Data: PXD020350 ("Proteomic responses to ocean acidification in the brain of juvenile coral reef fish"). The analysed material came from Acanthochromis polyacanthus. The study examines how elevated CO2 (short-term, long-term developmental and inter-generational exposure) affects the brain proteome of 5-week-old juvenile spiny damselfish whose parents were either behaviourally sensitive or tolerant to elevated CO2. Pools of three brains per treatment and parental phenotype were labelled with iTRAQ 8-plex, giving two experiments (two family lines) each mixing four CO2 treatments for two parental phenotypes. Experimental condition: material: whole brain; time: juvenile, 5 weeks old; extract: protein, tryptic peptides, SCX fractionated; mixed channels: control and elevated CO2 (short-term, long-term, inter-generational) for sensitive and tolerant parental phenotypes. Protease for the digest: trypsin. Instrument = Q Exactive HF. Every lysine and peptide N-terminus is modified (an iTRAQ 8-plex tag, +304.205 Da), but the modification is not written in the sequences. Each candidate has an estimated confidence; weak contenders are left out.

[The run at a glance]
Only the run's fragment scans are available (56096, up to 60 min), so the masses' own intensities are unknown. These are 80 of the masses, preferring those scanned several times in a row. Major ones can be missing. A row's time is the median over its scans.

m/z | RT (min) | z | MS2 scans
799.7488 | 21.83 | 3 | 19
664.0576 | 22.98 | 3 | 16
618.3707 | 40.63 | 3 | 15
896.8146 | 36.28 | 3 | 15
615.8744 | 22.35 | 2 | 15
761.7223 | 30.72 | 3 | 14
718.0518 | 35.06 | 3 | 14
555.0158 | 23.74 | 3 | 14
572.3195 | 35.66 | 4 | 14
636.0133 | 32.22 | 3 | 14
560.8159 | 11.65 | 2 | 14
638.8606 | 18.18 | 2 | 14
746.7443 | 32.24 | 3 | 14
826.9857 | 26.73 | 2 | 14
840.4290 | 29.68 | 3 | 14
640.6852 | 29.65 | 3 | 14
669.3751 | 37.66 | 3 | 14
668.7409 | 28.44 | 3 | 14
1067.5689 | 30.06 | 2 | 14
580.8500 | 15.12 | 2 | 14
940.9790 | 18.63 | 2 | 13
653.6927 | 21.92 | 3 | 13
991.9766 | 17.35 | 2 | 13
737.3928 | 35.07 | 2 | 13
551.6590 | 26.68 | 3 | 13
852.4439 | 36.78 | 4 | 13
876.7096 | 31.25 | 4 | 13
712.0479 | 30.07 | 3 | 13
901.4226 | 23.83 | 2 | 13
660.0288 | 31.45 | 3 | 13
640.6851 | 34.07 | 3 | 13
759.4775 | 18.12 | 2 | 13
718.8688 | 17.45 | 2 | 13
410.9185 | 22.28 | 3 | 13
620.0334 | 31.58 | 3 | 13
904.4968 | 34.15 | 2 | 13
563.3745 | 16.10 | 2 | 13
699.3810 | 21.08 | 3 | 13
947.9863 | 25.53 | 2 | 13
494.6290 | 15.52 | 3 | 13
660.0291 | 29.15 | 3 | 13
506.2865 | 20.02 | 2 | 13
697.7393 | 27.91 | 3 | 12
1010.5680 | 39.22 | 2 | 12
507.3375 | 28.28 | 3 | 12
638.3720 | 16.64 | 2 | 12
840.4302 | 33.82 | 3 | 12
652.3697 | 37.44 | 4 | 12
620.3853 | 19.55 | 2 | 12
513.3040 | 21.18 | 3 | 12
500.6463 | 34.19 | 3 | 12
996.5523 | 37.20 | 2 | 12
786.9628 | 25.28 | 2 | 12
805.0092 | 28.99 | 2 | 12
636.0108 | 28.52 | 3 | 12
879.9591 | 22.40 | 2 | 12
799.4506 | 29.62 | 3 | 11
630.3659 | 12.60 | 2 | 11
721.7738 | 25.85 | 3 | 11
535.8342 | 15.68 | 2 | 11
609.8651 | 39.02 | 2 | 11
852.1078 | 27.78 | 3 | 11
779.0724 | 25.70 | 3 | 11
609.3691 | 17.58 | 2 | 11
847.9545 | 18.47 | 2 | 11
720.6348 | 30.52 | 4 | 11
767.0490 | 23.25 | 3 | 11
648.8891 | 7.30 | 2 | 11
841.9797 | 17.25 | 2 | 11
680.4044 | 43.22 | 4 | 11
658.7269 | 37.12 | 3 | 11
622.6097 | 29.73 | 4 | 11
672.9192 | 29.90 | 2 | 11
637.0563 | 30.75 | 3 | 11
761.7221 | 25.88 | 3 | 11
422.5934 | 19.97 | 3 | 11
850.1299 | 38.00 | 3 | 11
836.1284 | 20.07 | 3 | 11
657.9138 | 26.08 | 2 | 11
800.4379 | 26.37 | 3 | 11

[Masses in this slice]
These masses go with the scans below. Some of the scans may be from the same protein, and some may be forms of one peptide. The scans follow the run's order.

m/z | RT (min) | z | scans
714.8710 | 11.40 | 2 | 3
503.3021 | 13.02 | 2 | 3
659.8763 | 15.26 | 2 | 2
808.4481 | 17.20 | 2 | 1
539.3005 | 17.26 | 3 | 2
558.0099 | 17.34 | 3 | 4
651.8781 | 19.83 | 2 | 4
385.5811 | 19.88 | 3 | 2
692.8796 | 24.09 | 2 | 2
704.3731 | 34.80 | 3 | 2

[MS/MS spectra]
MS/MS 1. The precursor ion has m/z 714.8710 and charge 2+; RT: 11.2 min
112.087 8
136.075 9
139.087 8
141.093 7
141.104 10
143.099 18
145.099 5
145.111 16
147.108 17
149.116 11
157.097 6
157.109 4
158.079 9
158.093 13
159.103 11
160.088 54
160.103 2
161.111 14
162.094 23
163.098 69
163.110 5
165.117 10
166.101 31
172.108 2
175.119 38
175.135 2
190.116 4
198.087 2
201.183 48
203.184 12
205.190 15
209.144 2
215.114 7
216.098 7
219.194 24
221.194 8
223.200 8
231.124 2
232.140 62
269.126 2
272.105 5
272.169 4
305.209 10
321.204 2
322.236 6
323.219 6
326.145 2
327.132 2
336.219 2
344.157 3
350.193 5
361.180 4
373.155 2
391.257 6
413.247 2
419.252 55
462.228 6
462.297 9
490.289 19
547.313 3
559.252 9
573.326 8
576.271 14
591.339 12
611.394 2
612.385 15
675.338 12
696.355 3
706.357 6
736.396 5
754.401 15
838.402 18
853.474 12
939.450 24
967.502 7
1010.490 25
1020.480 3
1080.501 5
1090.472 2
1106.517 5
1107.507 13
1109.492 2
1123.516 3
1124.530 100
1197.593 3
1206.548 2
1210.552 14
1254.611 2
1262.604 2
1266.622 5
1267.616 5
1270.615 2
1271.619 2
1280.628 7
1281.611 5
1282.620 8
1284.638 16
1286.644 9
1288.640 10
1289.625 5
Matched peaks: 175.119 -> y_1, 232.140 -> y_2, 361.180 -> y_3, 462.228 -> y_4, 576.271 -> y_5, 675.338 -> y_6, 838.402 -> y_7, 939.450 -> y_8, 1010.490 -> y_9, 419.252 -> b_1, 490.289 -> b_2, 591.339 -> b_3, 754.401 -> b_4, 853.474 -> b_5, 967.502 -> b_6, 1197.593 -> b_8, 1254.611 -> b_9, 157.109 -> y_1-18, 158.093 -> y_1-17, 215.114 -> y_2-17, 344.157 -> y_3-17, 559.252 -> y_5-17, 573.326 -> b_3-18, 736.396 -> b_4-18, 391.257 -> a_1, 462.297 -> a_2, 706.357 -> precursor-17(2+), 112.087 -> imm. R-17, 136.075 -> imm. Y, 305.209 -> cleaved tag
Call: NATYVNTEGR
Confidence: high, 99%

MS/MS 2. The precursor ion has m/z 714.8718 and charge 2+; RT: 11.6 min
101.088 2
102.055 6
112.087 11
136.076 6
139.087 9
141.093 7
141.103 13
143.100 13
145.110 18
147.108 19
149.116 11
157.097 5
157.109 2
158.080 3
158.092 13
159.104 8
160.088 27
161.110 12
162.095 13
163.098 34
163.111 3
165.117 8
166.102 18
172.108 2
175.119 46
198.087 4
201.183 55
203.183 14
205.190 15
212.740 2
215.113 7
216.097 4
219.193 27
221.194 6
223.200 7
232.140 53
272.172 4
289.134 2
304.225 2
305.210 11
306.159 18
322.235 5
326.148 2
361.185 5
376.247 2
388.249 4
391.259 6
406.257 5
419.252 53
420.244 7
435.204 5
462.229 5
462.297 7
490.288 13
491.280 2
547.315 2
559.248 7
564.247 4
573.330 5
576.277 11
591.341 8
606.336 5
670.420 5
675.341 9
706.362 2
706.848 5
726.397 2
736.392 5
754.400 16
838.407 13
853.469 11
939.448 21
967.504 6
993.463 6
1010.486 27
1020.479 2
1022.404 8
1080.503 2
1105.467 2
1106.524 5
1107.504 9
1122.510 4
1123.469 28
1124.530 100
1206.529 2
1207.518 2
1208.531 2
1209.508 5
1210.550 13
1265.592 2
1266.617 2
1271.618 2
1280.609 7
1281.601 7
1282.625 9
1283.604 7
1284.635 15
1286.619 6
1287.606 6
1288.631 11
The same precursor as scan 1 and at about the same time. Shared peaks include scan 1's y_2, y_3, y_4, y_5, y_6, y_7, y_8 and y_9.
Matched peaks: 175.119 -> y_1, 232.140 -> y_2, 361.185 -> y_3, 462.229 -> y_4, 576.277 -> y_5, 675.341 -> y_6, 838.407 -> y_7, 939.448 -> y_8, 1010.486 -> y_9, 419.252 -> b_1, 490.288 -> b_2, 591.341 -> b_3, 754.400 -> b_4, 853.469 -> b_5, 967.504 -> b_6, 157.109 -> y_1-18, 158.092 -> y_1-17, 215.113 -> y_2-17, 559.248 -> y_5-17, 993.463 -> y_9-17, 573.330 -> b_3-18, 736.392 -> b_4-18, 391.259 -> a_1, 462.297 -> a_2, 706.362 -> precursor-17(2+), 102.055 -> imm. E, 112.087 -> imm. R-17, 136.076 -> imm. Y, 305.210 -> cleaved tag
Call: NATYVNTEGR
Confidence: high, 99%

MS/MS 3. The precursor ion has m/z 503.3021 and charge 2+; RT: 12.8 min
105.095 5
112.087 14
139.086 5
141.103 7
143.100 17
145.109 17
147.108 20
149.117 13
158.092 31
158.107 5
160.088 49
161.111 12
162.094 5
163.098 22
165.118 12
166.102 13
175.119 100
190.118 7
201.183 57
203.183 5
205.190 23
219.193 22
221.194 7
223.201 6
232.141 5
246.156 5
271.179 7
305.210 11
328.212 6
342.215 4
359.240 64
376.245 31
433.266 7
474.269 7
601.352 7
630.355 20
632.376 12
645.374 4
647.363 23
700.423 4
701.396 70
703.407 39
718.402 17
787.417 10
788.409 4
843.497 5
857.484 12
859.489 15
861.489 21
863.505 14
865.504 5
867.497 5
Matched peaks: 175.119 -> y_1, 359.240 -> y_3, 474.269 -> y_4, 630.355 -> y_6, 376.245 -> b_1, 433.266 -> b_2, 647.363 -> b_4, 718.402 -> b_5, 158.092 -> y_1-17, 271.179 -> y_2-17, 342.215 -> y_3-17, 112.087 -> imm. R-17, 305.210 -> cleaved tag
Call: AGVDAIR
Confidence: high, 98%

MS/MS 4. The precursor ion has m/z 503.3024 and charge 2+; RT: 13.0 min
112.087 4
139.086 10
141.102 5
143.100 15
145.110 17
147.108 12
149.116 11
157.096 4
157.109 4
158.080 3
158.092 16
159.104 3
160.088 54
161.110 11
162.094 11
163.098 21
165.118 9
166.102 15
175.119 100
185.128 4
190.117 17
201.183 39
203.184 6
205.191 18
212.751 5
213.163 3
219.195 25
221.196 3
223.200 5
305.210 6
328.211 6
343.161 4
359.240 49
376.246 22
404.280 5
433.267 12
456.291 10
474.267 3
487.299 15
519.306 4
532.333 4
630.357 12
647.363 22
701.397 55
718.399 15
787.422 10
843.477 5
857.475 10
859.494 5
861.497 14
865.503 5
The same precursor as scan 3 and at about the same time. Recurring here: that scan's b_1, b_2, b_4, b_5, y_1, y_3, y_4 and y_6.
Matched peaks: 175.119 -> y_1, 359.240 -> y_3, 474.267 -> y_4, 630.357 -> y_6, 376.246 -> b_1, 433.267 -> b_2, 532.333 -> b_3, 647.363 -> b_4, 718.399 -> b_5, 157.109 -> y_1-18, 158.092 -> y_1-17, 343.161 -> int GVDA, 112.087 -> imm. R-17, 305.210 -> cleaved tag
Call: AGVDAIR
Confidence: high, 98%

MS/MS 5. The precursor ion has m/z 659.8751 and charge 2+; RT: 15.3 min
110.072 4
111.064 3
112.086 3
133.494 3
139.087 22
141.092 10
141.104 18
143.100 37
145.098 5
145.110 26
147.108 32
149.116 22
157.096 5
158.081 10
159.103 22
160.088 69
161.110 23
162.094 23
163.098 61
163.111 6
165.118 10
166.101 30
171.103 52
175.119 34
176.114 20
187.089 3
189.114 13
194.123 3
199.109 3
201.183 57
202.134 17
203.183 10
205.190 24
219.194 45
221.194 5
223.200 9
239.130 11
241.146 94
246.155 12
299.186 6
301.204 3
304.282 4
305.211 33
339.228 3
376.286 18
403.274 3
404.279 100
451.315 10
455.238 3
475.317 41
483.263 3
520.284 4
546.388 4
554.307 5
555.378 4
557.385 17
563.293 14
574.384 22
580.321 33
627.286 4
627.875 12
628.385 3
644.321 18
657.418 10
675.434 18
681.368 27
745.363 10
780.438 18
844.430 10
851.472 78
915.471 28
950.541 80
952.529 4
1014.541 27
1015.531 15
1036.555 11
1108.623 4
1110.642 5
Matched peaks: 175.119 -> y_1, 246.155 -> y_2, 644.321 -> y_6, 745.363 -> y_7, 844.430 -> y_8, 915.471 -> y_9, 404.279 -> b_1, 475.317 -> b_2, 574.384 -> b_3, 675.434 -> b_4, 483.263 -> y_5-64, 580.321 -> y_6-64, 627.286 -> y_6-17, 681.368 -> y_7-64, 780.438 -> y_8-64, 851.472 -> y_9-64, 657.418 -> b_4-18, 376.286 -> a_1, 546.388 -> a_3, 627.875 -> precursor-64(2+), 112.086 -> imm. R-17, 305.211 -> cleaved tag
Call: VAVTPPGM(+15.99)AR
Confidence: high, 99%

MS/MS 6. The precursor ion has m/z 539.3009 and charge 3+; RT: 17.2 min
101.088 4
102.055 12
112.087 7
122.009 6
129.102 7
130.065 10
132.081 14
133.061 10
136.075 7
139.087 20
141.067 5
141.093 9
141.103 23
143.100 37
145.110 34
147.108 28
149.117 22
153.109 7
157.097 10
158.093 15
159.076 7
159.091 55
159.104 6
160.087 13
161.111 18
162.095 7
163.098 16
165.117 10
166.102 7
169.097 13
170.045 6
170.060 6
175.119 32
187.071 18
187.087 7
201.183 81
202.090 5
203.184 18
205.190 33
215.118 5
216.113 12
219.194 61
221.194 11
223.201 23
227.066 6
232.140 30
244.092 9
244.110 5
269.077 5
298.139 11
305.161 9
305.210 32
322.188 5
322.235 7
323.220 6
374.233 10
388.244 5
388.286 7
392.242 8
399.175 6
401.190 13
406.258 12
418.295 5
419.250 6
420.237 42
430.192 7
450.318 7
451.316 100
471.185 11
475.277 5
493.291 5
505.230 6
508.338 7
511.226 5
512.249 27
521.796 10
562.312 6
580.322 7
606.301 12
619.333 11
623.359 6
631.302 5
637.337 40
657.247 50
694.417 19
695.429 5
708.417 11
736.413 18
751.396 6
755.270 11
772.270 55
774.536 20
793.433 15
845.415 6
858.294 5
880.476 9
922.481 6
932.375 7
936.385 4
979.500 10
Matched peaks: 451.316 -> y_1, 694.417 -> y_3, 880.476 -> y_5, 562.312 -> y_8(2+), 406.258 -> b_1, 493.291 -> b_2, 580.322 -> b_3, 637.337 -> b_4, 736.413 -> b_5, 793.433 -> b_6, 922.481 -> b_7, 979.500 -> b_8, 475.277 -> b_2-18, 619.333 -> b_4-18, 708.417 -> a_5, 244.092 -> int GEG, 102.055 -> imm. E, 159.091 -> imm. W, 305.210 -> cleaved tag
Call: TSSGVGEGWK
Confidence: high, 99%

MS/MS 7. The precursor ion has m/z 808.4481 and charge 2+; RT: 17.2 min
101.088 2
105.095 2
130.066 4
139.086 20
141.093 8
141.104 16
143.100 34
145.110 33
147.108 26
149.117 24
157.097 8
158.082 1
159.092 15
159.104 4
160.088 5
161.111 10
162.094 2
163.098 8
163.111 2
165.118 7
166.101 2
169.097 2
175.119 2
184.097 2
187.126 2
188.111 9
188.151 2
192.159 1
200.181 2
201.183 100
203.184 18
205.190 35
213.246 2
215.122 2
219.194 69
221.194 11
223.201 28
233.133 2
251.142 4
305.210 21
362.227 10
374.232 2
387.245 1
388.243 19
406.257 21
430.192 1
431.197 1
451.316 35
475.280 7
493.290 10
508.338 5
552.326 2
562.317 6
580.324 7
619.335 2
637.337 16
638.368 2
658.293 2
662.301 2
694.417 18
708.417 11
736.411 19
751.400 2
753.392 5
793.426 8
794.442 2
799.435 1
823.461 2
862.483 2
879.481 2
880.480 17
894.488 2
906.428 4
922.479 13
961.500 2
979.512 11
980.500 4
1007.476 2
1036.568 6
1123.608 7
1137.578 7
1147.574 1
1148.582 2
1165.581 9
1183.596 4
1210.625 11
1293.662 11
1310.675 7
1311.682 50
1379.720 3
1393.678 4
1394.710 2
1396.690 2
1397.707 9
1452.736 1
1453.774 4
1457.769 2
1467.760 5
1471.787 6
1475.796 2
Same neutral mass as scan 6, in a different charge state and at about the same time. Recurring here: that scan's b_5, b_6, b_7, b_8, y_1, y_3, y_5 and y_8(2+).
Matched peaks: 451.316 -> y_1, 694.417 -> y_3, 823.461 -> y_4, 880.480 -> y_5, 1036.568 -> y_7, 1123.608 -> y_8, 562.317 -> y_8(2+), 1210.625 -> y_9, 406.257 -> b_1, 493.290 -> b_2, 580.324 -> b_3, 637.337 -> b_4, 736.411 -> b_5, 793.426 -> b_6, 922.479 -> b_7, 979.512 -> b_8, 1165.581 -> b_9, 862.483 -> y_5-18, 475.280 -> b_2-18, 619.335 -> b_4-18, 961.500 -> b_8-18, 1147.574 -> b_9-18, 552.326 -> a_3, 708.417 -> a_5, 1137.578 -> a_9, 799.435 -> precursor-18(2+), 159.092 -> imm. W, 305.210 -> cleaved tag, 1148.582 -> b_9-18 isotope
Call: TSSGVGEGWK
Confidence: high, 99%

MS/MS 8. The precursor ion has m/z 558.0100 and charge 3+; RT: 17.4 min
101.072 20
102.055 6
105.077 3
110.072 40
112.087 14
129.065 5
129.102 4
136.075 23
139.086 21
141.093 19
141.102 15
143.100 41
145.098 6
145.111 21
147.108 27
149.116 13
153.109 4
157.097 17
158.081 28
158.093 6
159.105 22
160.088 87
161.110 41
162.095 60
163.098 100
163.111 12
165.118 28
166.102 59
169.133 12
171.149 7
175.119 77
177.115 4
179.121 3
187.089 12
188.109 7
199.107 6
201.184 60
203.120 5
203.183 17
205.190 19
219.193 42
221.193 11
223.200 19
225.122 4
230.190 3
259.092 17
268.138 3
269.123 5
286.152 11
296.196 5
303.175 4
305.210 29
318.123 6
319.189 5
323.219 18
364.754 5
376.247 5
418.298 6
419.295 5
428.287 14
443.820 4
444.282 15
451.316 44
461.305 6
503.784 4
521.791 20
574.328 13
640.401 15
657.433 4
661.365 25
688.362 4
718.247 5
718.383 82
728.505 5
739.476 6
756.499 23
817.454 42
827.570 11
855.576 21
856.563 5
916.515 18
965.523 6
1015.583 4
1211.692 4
Matched peaks: 175.119 -> y_1, 303.175 -> y_2, 574.328 -> y_5, 661.365 -> y_6, 718.383 -> y_7, 817.454 -> y_8, 916.515 -> y_9, 1015.583 -> y_10, 1211.692 -> y_12, 461.305 -> b_1, 657.433 -> b_3, 756.499 -> b_4, 855.576 -> b_5, 428.287 -> b_5(2+), 158.093 -> y_1-17, 286.152 -> y_2-17, 640.401 -> b_3-17, 739.476 -> b_4-17, 728.505 -> a_4, 827.570 -> a_5, 296.196 -> int PVV, 101.072 -> imm. Q, 112.087 -> imm. R-17, 305.210 -> cleaved tag
Call: RPVVVVGSSALQR
Confidence: high, 99%

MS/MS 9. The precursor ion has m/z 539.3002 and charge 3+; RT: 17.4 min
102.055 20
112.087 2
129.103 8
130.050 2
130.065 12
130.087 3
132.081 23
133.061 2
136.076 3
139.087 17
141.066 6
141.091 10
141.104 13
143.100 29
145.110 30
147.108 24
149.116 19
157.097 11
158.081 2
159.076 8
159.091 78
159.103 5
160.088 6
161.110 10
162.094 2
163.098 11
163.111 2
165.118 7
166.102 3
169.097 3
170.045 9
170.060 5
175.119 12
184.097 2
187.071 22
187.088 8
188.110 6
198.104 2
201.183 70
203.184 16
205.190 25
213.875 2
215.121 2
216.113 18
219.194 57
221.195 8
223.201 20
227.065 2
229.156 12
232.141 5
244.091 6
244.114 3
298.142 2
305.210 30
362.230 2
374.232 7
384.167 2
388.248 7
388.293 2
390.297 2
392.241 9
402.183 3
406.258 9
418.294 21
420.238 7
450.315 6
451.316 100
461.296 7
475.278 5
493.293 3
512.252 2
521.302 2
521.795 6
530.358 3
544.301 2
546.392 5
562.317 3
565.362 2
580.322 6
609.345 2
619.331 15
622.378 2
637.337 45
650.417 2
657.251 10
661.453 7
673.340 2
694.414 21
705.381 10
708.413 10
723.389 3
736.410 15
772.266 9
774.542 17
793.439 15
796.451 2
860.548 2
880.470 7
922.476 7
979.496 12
The same precursor as scan 6 and at about the same time. Shared peaks include that scan's b_4, b_5, b_6, b_7, b_8, y_1, y_3 and y_5.
Matched peaks: 451.316 -> y_1, 694.414 -> y_3, 880.470 -> y_5, 406.258 -> b_1, 493.293 -> b_2, 580.322 -> b_3, 637.337 -> b_4, 736.410 -> b_5, 793.439 -> b_6, 922.476 -> b_7, 979.496 -> b_8, 475.278 -> b_2-18, 619.331 -> b_4-18, 609.345 -> a_4, 708.413 -> a_5, 244.091 -> int GEG, 102.055 -> imm. E, 159.091 -> imm. W, 305.210 -> cleaved tag
Call: TSSGVGEGWK
Confidence: high, 99%

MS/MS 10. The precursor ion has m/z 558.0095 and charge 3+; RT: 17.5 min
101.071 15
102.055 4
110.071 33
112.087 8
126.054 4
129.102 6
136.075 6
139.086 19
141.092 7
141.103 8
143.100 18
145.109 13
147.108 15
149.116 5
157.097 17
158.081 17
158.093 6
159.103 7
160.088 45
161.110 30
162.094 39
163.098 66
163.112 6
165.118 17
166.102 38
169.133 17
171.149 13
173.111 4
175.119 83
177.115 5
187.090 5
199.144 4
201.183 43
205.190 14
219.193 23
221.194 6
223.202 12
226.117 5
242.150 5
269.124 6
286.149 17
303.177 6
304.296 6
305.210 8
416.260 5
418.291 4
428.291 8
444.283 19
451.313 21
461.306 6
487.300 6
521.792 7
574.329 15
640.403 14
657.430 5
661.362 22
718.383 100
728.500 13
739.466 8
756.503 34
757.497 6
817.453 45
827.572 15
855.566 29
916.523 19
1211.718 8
The same precursor as scan 8 and at about the same time. Shared peaks include scan 8's y_1, y_2, y_5, y_6, y_7, y_8, y_9 and y_12.
Matched peaks: 175.119 -> y_1, 303.177 -> y_2, 416.260 -> y_3, 487.300 -> y_4, 574.329 -> y_5, 661.362 -> y_6, 718.383 -> y_7, 817.453 -> y_8, 916.523 -> y_9, 1211.718 -> y_12, 461.306 -> b_1, 657.430 -> b_3, 756.503 -> b_4, 855.566 -> b_5, 428.291 -> b_5(2+), 158.093 -> y_1-17, 286.149 -> y_2-17, 640.403 -> b_3-17, 739.466 -> b_4-17, 827.572 -> a_5, 101.071 -> imm. Q, 112.087 -> imm. R-17, 305.210 -> cleaved tag
Call: RPVVVVGSSALQR
Confidence: high, 99%

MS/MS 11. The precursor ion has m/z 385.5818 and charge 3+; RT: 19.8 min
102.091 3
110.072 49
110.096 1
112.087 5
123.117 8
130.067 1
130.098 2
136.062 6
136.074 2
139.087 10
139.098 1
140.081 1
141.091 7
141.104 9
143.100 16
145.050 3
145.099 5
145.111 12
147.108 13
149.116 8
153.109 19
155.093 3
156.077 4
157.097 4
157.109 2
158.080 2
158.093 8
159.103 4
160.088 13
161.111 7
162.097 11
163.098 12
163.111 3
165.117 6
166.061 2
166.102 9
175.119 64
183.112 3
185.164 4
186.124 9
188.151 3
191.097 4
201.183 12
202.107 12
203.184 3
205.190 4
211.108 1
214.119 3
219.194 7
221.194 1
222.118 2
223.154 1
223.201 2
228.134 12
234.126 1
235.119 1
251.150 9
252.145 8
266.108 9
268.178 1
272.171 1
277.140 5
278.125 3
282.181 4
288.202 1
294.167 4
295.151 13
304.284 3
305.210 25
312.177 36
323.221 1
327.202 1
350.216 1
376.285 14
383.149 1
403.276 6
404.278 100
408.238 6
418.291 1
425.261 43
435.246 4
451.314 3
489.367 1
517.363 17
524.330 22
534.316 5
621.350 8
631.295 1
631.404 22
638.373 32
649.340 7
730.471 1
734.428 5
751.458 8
Matched peaks: 175.119 -> y_1, 312.177 -> y_2, 425.261 -> y_3, 524.330 -> y_4, 638.373 -> y_5, 751.458 -> y_6, 404.278 -> b_1, 517.363 -> b_2, 631.404 -> b_3, 730.471 -> b_4, 157.109 -> y_1-18, 158.093 -> y_1-17, 294.167 -> y_2-18, 295.151 -> y_2-17, 408.238 -> y_3-17, 621.350 -> y_5-17, 734.428 -> y_6-17, 376.285 -> a_1, 489.367 -> a_2, 186.124 -> int NV-28, 214.119 -> int NV, 223.154 -> int LH-28, 228.134 -> int LN, 251.150 -> int LH, 327.202 -> int LNV, 350.216 -> int VLH, 110.072 -> imm. H, 112.087 -> imm. R-17, 305.210 -> cleaved tag
Call: VLNVLHR
Confidence: high, 99%

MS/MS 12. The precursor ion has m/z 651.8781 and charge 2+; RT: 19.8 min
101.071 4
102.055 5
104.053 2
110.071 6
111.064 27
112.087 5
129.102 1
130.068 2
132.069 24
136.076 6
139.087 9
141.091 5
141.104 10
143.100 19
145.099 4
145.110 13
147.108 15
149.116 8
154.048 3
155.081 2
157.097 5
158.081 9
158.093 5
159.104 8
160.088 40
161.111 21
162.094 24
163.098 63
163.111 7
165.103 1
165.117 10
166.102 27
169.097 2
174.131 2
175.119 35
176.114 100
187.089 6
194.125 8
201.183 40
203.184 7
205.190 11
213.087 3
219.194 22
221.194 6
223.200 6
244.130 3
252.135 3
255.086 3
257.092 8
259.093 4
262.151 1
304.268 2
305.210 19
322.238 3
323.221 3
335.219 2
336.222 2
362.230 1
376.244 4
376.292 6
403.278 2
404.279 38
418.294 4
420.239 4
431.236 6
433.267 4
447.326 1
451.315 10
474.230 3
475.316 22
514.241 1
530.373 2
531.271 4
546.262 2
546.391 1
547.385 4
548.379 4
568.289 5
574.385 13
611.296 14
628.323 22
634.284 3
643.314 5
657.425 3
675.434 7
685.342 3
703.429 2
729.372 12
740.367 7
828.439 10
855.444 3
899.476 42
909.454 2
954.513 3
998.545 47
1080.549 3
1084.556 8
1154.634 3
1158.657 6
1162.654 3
Compared with scan 5, the neutral mass is about 15.99 Da lighter. The peaks in common include that scan's b_1, b_2, b_3, b_4 and y_1. Shifted by that mass: that scan's y_6 to 628.323, y_7 to 729.372, y_8 to 828.439, y_9 to 899.476.
Matched peaks: 175.119 -> y_1, 531.271 -> y_5, 628.323 -> y_6, 729.372 -> y_7, 828.439 -> y_8, 899.476 -> y_9, 404.279 -> b_1, 475.316 -> b_2, 574.385 -> b_3, 675.434 -> b_4, 158.093 -> y_1-17, 514.241 -> y_5-17, 611.296 -> y_6-17, 657.425 -> b_4-18, 447.326 -> a_2, 546.391 -> a_3, 252.135 -> int PPG, 104.053 -> imm. M, 112.087 -> imm. R-17, 305.210 -> cleaved tag
Call: VAVTPPGMAR
Confidence: high, 99%

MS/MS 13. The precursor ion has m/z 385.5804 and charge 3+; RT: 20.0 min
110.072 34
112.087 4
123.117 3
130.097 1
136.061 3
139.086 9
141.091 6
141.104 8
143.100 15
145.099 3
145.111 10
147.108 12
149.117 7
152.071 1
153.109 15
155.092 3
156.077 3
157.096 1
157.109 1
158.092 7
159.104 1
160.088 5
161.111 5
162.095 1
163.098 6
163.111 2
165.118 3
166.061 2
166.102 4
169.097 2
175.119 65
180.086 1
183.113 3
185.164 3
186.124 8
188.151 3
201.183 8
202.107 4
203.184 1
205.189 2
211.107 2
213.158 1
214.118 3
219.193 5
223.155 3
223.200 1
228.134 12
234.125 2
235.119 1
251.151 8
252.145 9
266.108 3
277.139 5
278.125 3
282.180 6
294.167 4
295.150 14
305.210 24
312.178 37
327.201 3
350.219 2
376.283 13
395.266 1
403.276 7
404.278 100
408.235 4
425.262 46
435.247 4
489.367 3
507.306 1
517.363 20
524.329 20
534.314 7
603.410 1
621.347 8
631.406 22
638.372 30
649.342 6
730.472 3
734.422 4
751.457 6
The same precursor as scan 11 and at about the same time. Recurring here: that scan's b_3, b_4, y_1, y_2, y_3, y_4, y_5 and y_6.
Matched peaks: 175.119 -> y_1, 312.178 -> y_2, 425.262 -> y_3, 524.329 -> y_4, 638.372 -> y_5, 751.457 -> y_6, 404.278 -> b_1, 517.363 -> b_2, 631.406 -> b_3, 730.472 -> b_4, 157.109 -> y_1-18, 158.092 -> y_1-17, 294.167 -> y_2-18, 295.150 -> y_2-17, 408.235 -> y_3-17, 507.306 -> y_4-17, 621.347 -> y_5-17, 376.283 -> a_1, 489.367 -> a_2, 603.410 -> a_3, 185.164 -> int VL-28, 186.124 -> int NV-28, 213.158 -> int VL, 214.118 -> int NV, 223.155 -> int LH-28, 228.134 -> int LN, 251.151 -> int LH, 327.201 -> int LNV, 350.219 -> int VLH, 110.072 -> imm. H, 112.087 -> imm. R-17, 305.210 -> cleaved tag
Call: VLNVLHR
Confidence: high, 99%

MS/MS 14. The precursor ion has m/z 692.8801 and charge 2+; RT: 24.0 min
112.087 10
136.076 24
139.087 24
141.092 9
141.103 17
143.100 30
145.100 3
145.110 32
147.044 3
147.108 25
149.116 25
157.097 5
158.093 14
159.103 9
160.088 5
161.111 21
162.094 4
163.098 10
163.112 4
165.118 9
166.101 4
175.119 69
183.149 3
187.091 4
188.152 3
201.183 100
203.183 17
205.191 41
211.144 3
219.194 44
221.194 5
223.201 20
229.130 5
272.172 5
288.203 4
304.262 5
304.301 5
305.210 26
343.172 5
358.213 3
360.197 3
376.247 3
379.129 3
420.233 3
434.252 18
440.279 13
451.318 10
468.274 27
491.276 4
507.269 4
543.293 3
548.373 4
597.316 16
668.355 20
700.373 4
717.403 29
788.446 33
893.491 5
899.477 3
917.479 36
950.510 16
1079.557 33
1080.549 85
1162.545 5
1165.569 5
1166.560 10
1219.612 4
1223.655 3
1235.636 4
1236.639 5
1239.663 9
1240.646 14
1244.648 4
Matched peaks: 175.119 -> y_1, 360.197 -> y_3, 507.269 -> y_4, 717.403 -> y_6, 788.446 -> y_7, 917.479 -> y_8, 468.274 -> b_1, 597.316 -> b_2, 668.355 -> b_3, 158.093 -> y_1-17, 229.130 -> y_2-17, 343.172 -> y_3-17, 700.373 -> y_6-17, 899.477 -> y_8-18, 440.279 -> a_1, 358.213 -> int PLF, 543.293 -> int PLFNA, 112.087 -> imm. R-17, 136.076 -> imm. Y, 305.210 -> cleaved tag
Call: YEAPLFNAR
Confidence: high, 99%

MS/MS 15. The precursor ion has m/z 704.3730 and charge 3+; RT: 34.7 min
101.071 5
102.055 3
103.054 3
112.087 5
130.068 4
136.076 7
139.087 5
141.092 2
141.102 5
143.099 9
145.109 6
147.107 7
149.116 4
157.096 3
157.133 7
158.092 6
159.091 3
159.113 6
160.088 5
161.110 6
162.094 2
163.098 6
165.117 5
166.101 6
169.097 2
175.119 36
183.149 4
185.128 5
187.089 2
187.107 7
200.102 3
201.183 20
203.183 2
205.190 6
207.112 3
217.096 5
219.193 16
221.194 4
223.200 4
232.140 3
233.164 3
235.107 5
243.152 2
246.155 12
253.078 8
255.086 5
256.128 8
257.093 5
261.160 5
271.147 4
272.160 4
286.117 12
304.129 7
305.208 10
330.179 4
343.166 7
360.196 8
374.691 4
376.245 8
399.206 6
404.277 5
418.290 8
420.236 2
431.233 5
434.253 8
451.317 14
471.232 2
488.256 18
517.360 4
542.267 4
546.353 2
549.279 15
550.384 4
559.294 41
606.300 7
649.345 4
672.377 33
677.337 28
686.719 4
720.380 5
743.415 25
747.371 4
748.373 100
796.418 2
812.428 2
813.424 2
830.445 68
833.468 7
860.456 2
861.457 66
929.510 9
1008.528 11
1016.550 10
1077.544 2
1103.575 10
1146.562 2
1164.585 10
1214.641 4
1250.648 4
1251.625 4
Matched peaks: 175.119 -> y_1, 246.155 -> y_2, 360.196 -> y_3, 488.256 -> y_4, 559.294 -> y_5, 672.377 -> y_6, 743.415 -> y_7, 830.445 -> y_8, 929.510 -> y_9, 1016.550 -> y_10, 1103.575 -> y_11, 1250.648 -> y_12, 434.253 -> b_1, 549.279 -> b_2, 606.300 -> b_3, 677.337 -> b_4, 748.373 -> b_5, 861.457 -> b_6, 1008.528 -> b_7, 158.092 -> y_1-17, 343.166 -> y_3-17, 471.232 -> y_4-17, 542.267 -> y_5-17, 812.428 -> y_8-18, 813.424 -> y_8-17, 1077.544 -> b_8-18, 1164.585 -> b_9-18, 649.345 -> a_4, 720.380 -> a_5, 833.468 -> a_6, 157.133 -> int AI-28, 159.113 -> int SV-28, 169.097 -> int SV-18, 185.128 -> int AI, 187.107 -> int SV, 200.102 -> int AQ, 207.112 -> int FS-28, 217.096 -> int FS-18, 233.164 -> int IF-28, 235.107 -> int FS, 261.160 -> int IF, 272.160 -> int SAI, 101.071 -> imm. Q, 102.055 -> imm. E, 112.087 -> imm. R-17
Call: EDGAAIFSSVSAIAQNAR
Confidence: high, 99%

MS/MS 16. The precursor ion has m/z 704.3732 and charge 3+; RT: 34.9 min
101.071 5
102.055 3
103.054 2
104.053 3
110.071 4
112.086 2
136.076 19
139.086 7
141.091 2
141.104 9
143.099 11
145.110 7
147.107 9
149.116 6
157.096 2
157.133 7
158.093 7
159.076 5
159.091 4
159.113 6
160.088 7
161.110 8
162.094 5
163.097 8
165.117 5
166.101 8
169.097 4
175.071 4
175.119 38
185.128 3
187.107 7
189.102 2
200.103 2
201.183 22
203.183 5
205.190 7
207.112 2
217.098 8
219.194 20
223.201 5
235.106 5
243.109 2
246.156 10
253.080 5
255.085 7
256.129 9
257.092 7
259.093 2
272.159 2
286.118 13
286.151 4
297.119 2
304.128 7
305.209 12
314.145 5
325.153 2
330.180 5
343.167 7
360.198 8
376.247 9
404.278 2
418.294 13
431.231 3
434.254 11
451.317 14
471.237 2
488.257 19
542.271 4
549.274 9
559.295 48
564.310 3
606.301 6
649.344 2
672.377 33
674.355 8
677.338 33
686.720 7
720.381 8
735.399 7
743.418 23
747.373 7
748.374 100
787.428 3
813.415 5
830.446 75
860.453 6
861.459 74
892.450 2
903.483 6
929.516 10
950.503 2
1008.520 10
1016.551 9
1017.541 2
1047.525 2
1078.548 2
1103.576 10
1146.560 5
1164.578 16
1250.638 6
Same precursor as scan 15 and at about the same time. Shared peaks include that scan's y_5, y_6, y_7, y_8, y_9, y_10, y_11 and y_12.
Matched peaks: 175.119 -> y_1, 246.156 -> y_2, 360.198 -> y_3, 488.257 -> y_4, 559.295 -> y_5, 672.377 -> y_6, 743.418 -> y_7, 830.446 -> y_8, 929.516 -> y_9, 1016.551 -> y_10, 1103.576 -> y_11, 1250.638 -> y_12, 434.254 -> b_1, 549.274 -> b_2, 606.301 -> b_3, 677.338 -> b_4, 748.374 -> b_5, 861.459 -> b_6, 1008.520 -> b_7, 158.093 -> y_1-17, 343.167 -> y_3-17, 471.237 -> y_4-17, 542.271 -> y_5-17, 813.415 -> y_8-17, 1164.578 -> b_9-18, 649.344 -> a_4, 720.381 -> a_5, 157.133 -> int AI-28, 159.076 -> int SA, 159.113 -> int SV-28, 169.097 -> int SV-18, 175.071 -> int SS, 185.128 -> int AI, 187.107 -> int SV, 200.103 -> int AQ, 207.112 -> int FS-28, 217.098 -> int FS-18, 235.106 -> int FS, 243.109 -> int QN, 272.159 -> int SAI, 314.145 -> int AQN, 101.071 -> imm. Q, 102.055 -> imm. E, 112.086 -> imm. R-17, 305.209 -> cleaved tag
Call: EDGAAIFSSVSAIAQNAR
Confidence: high, 99%

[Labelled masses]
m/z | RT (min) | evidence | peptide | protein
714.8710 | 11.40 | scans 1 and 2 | NATYVNTEGR | NADH-ubiquinone oxidoreductase 75 kDa subunit, mitochondrial (A0A3Q1FZ46)
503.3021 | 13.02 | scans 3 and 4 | AGVDAIR | NADH-ubiquinone oxidoreductase 75 kDa subunit, mitochondrial (A0A3Q1FZ46)
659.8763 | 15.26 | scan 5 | VAVTPPGM(+15.99)AR | NADH-ubiquinone oxidoreductase 75 kDa subunit, mitochondrial (A0A3Q1FZ46)
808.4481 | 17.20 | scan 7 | TSSGVGEGWK | NADH-ubiquinone oxidoreductase 75 kDa subunit, mitochondrial (A0A3Q1FZ46)
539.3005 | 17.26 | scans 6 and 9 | TSSGVGEGWK | NADH-ubiquinone oxidoreductase 75 kDa subunit, mitochondrial (A0A3Q1FZ46)
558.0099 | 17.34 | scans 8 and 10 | RPVVVVGSSALQR | NADH-ubiquinone oxidoreductase 75 kDa subunit, mitochondrial (A0A3Q1FZ46)
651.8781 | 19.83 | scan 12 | VAVTPPGMAR | NADH-ubiquinone oxidoreductase 75 kDa subunit, mitochondrial (A0A3Q1FZ46)
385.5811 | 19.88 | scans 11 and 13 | VLNVLHR | NADH-ubiquinone oxidoreductase 75 kDa subunit, mitochondrial (A0A3Q1FZ46)
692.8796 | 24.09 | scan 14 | YEAPLFNAR | NADH-ubiquinone oxidoreductase 75 kDa subunit, mitochondrial (A0A3Q1FZ46)
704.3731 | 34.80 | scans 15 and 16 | EDGAAIFSSVSAIAQNAR | NADH-ubiquinone oxidoreductase 75 kDa subunit, mitochondrial (A0A3Q1FZ46)

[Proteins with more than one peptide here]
- Scans 1, 2, 3, 4, 5, 6, 7, 8, 9, 10, 11, 12, 13, 14, 15 and 16: 8 peptides of NADH-ubiquinone oxidoreductase 75 kDa subunit, mitochondrial (A0A3Q1FZ46). These scans cover residues 413-421, 475-522, 536-542, 597-606 and 612-621 of its 731 residues.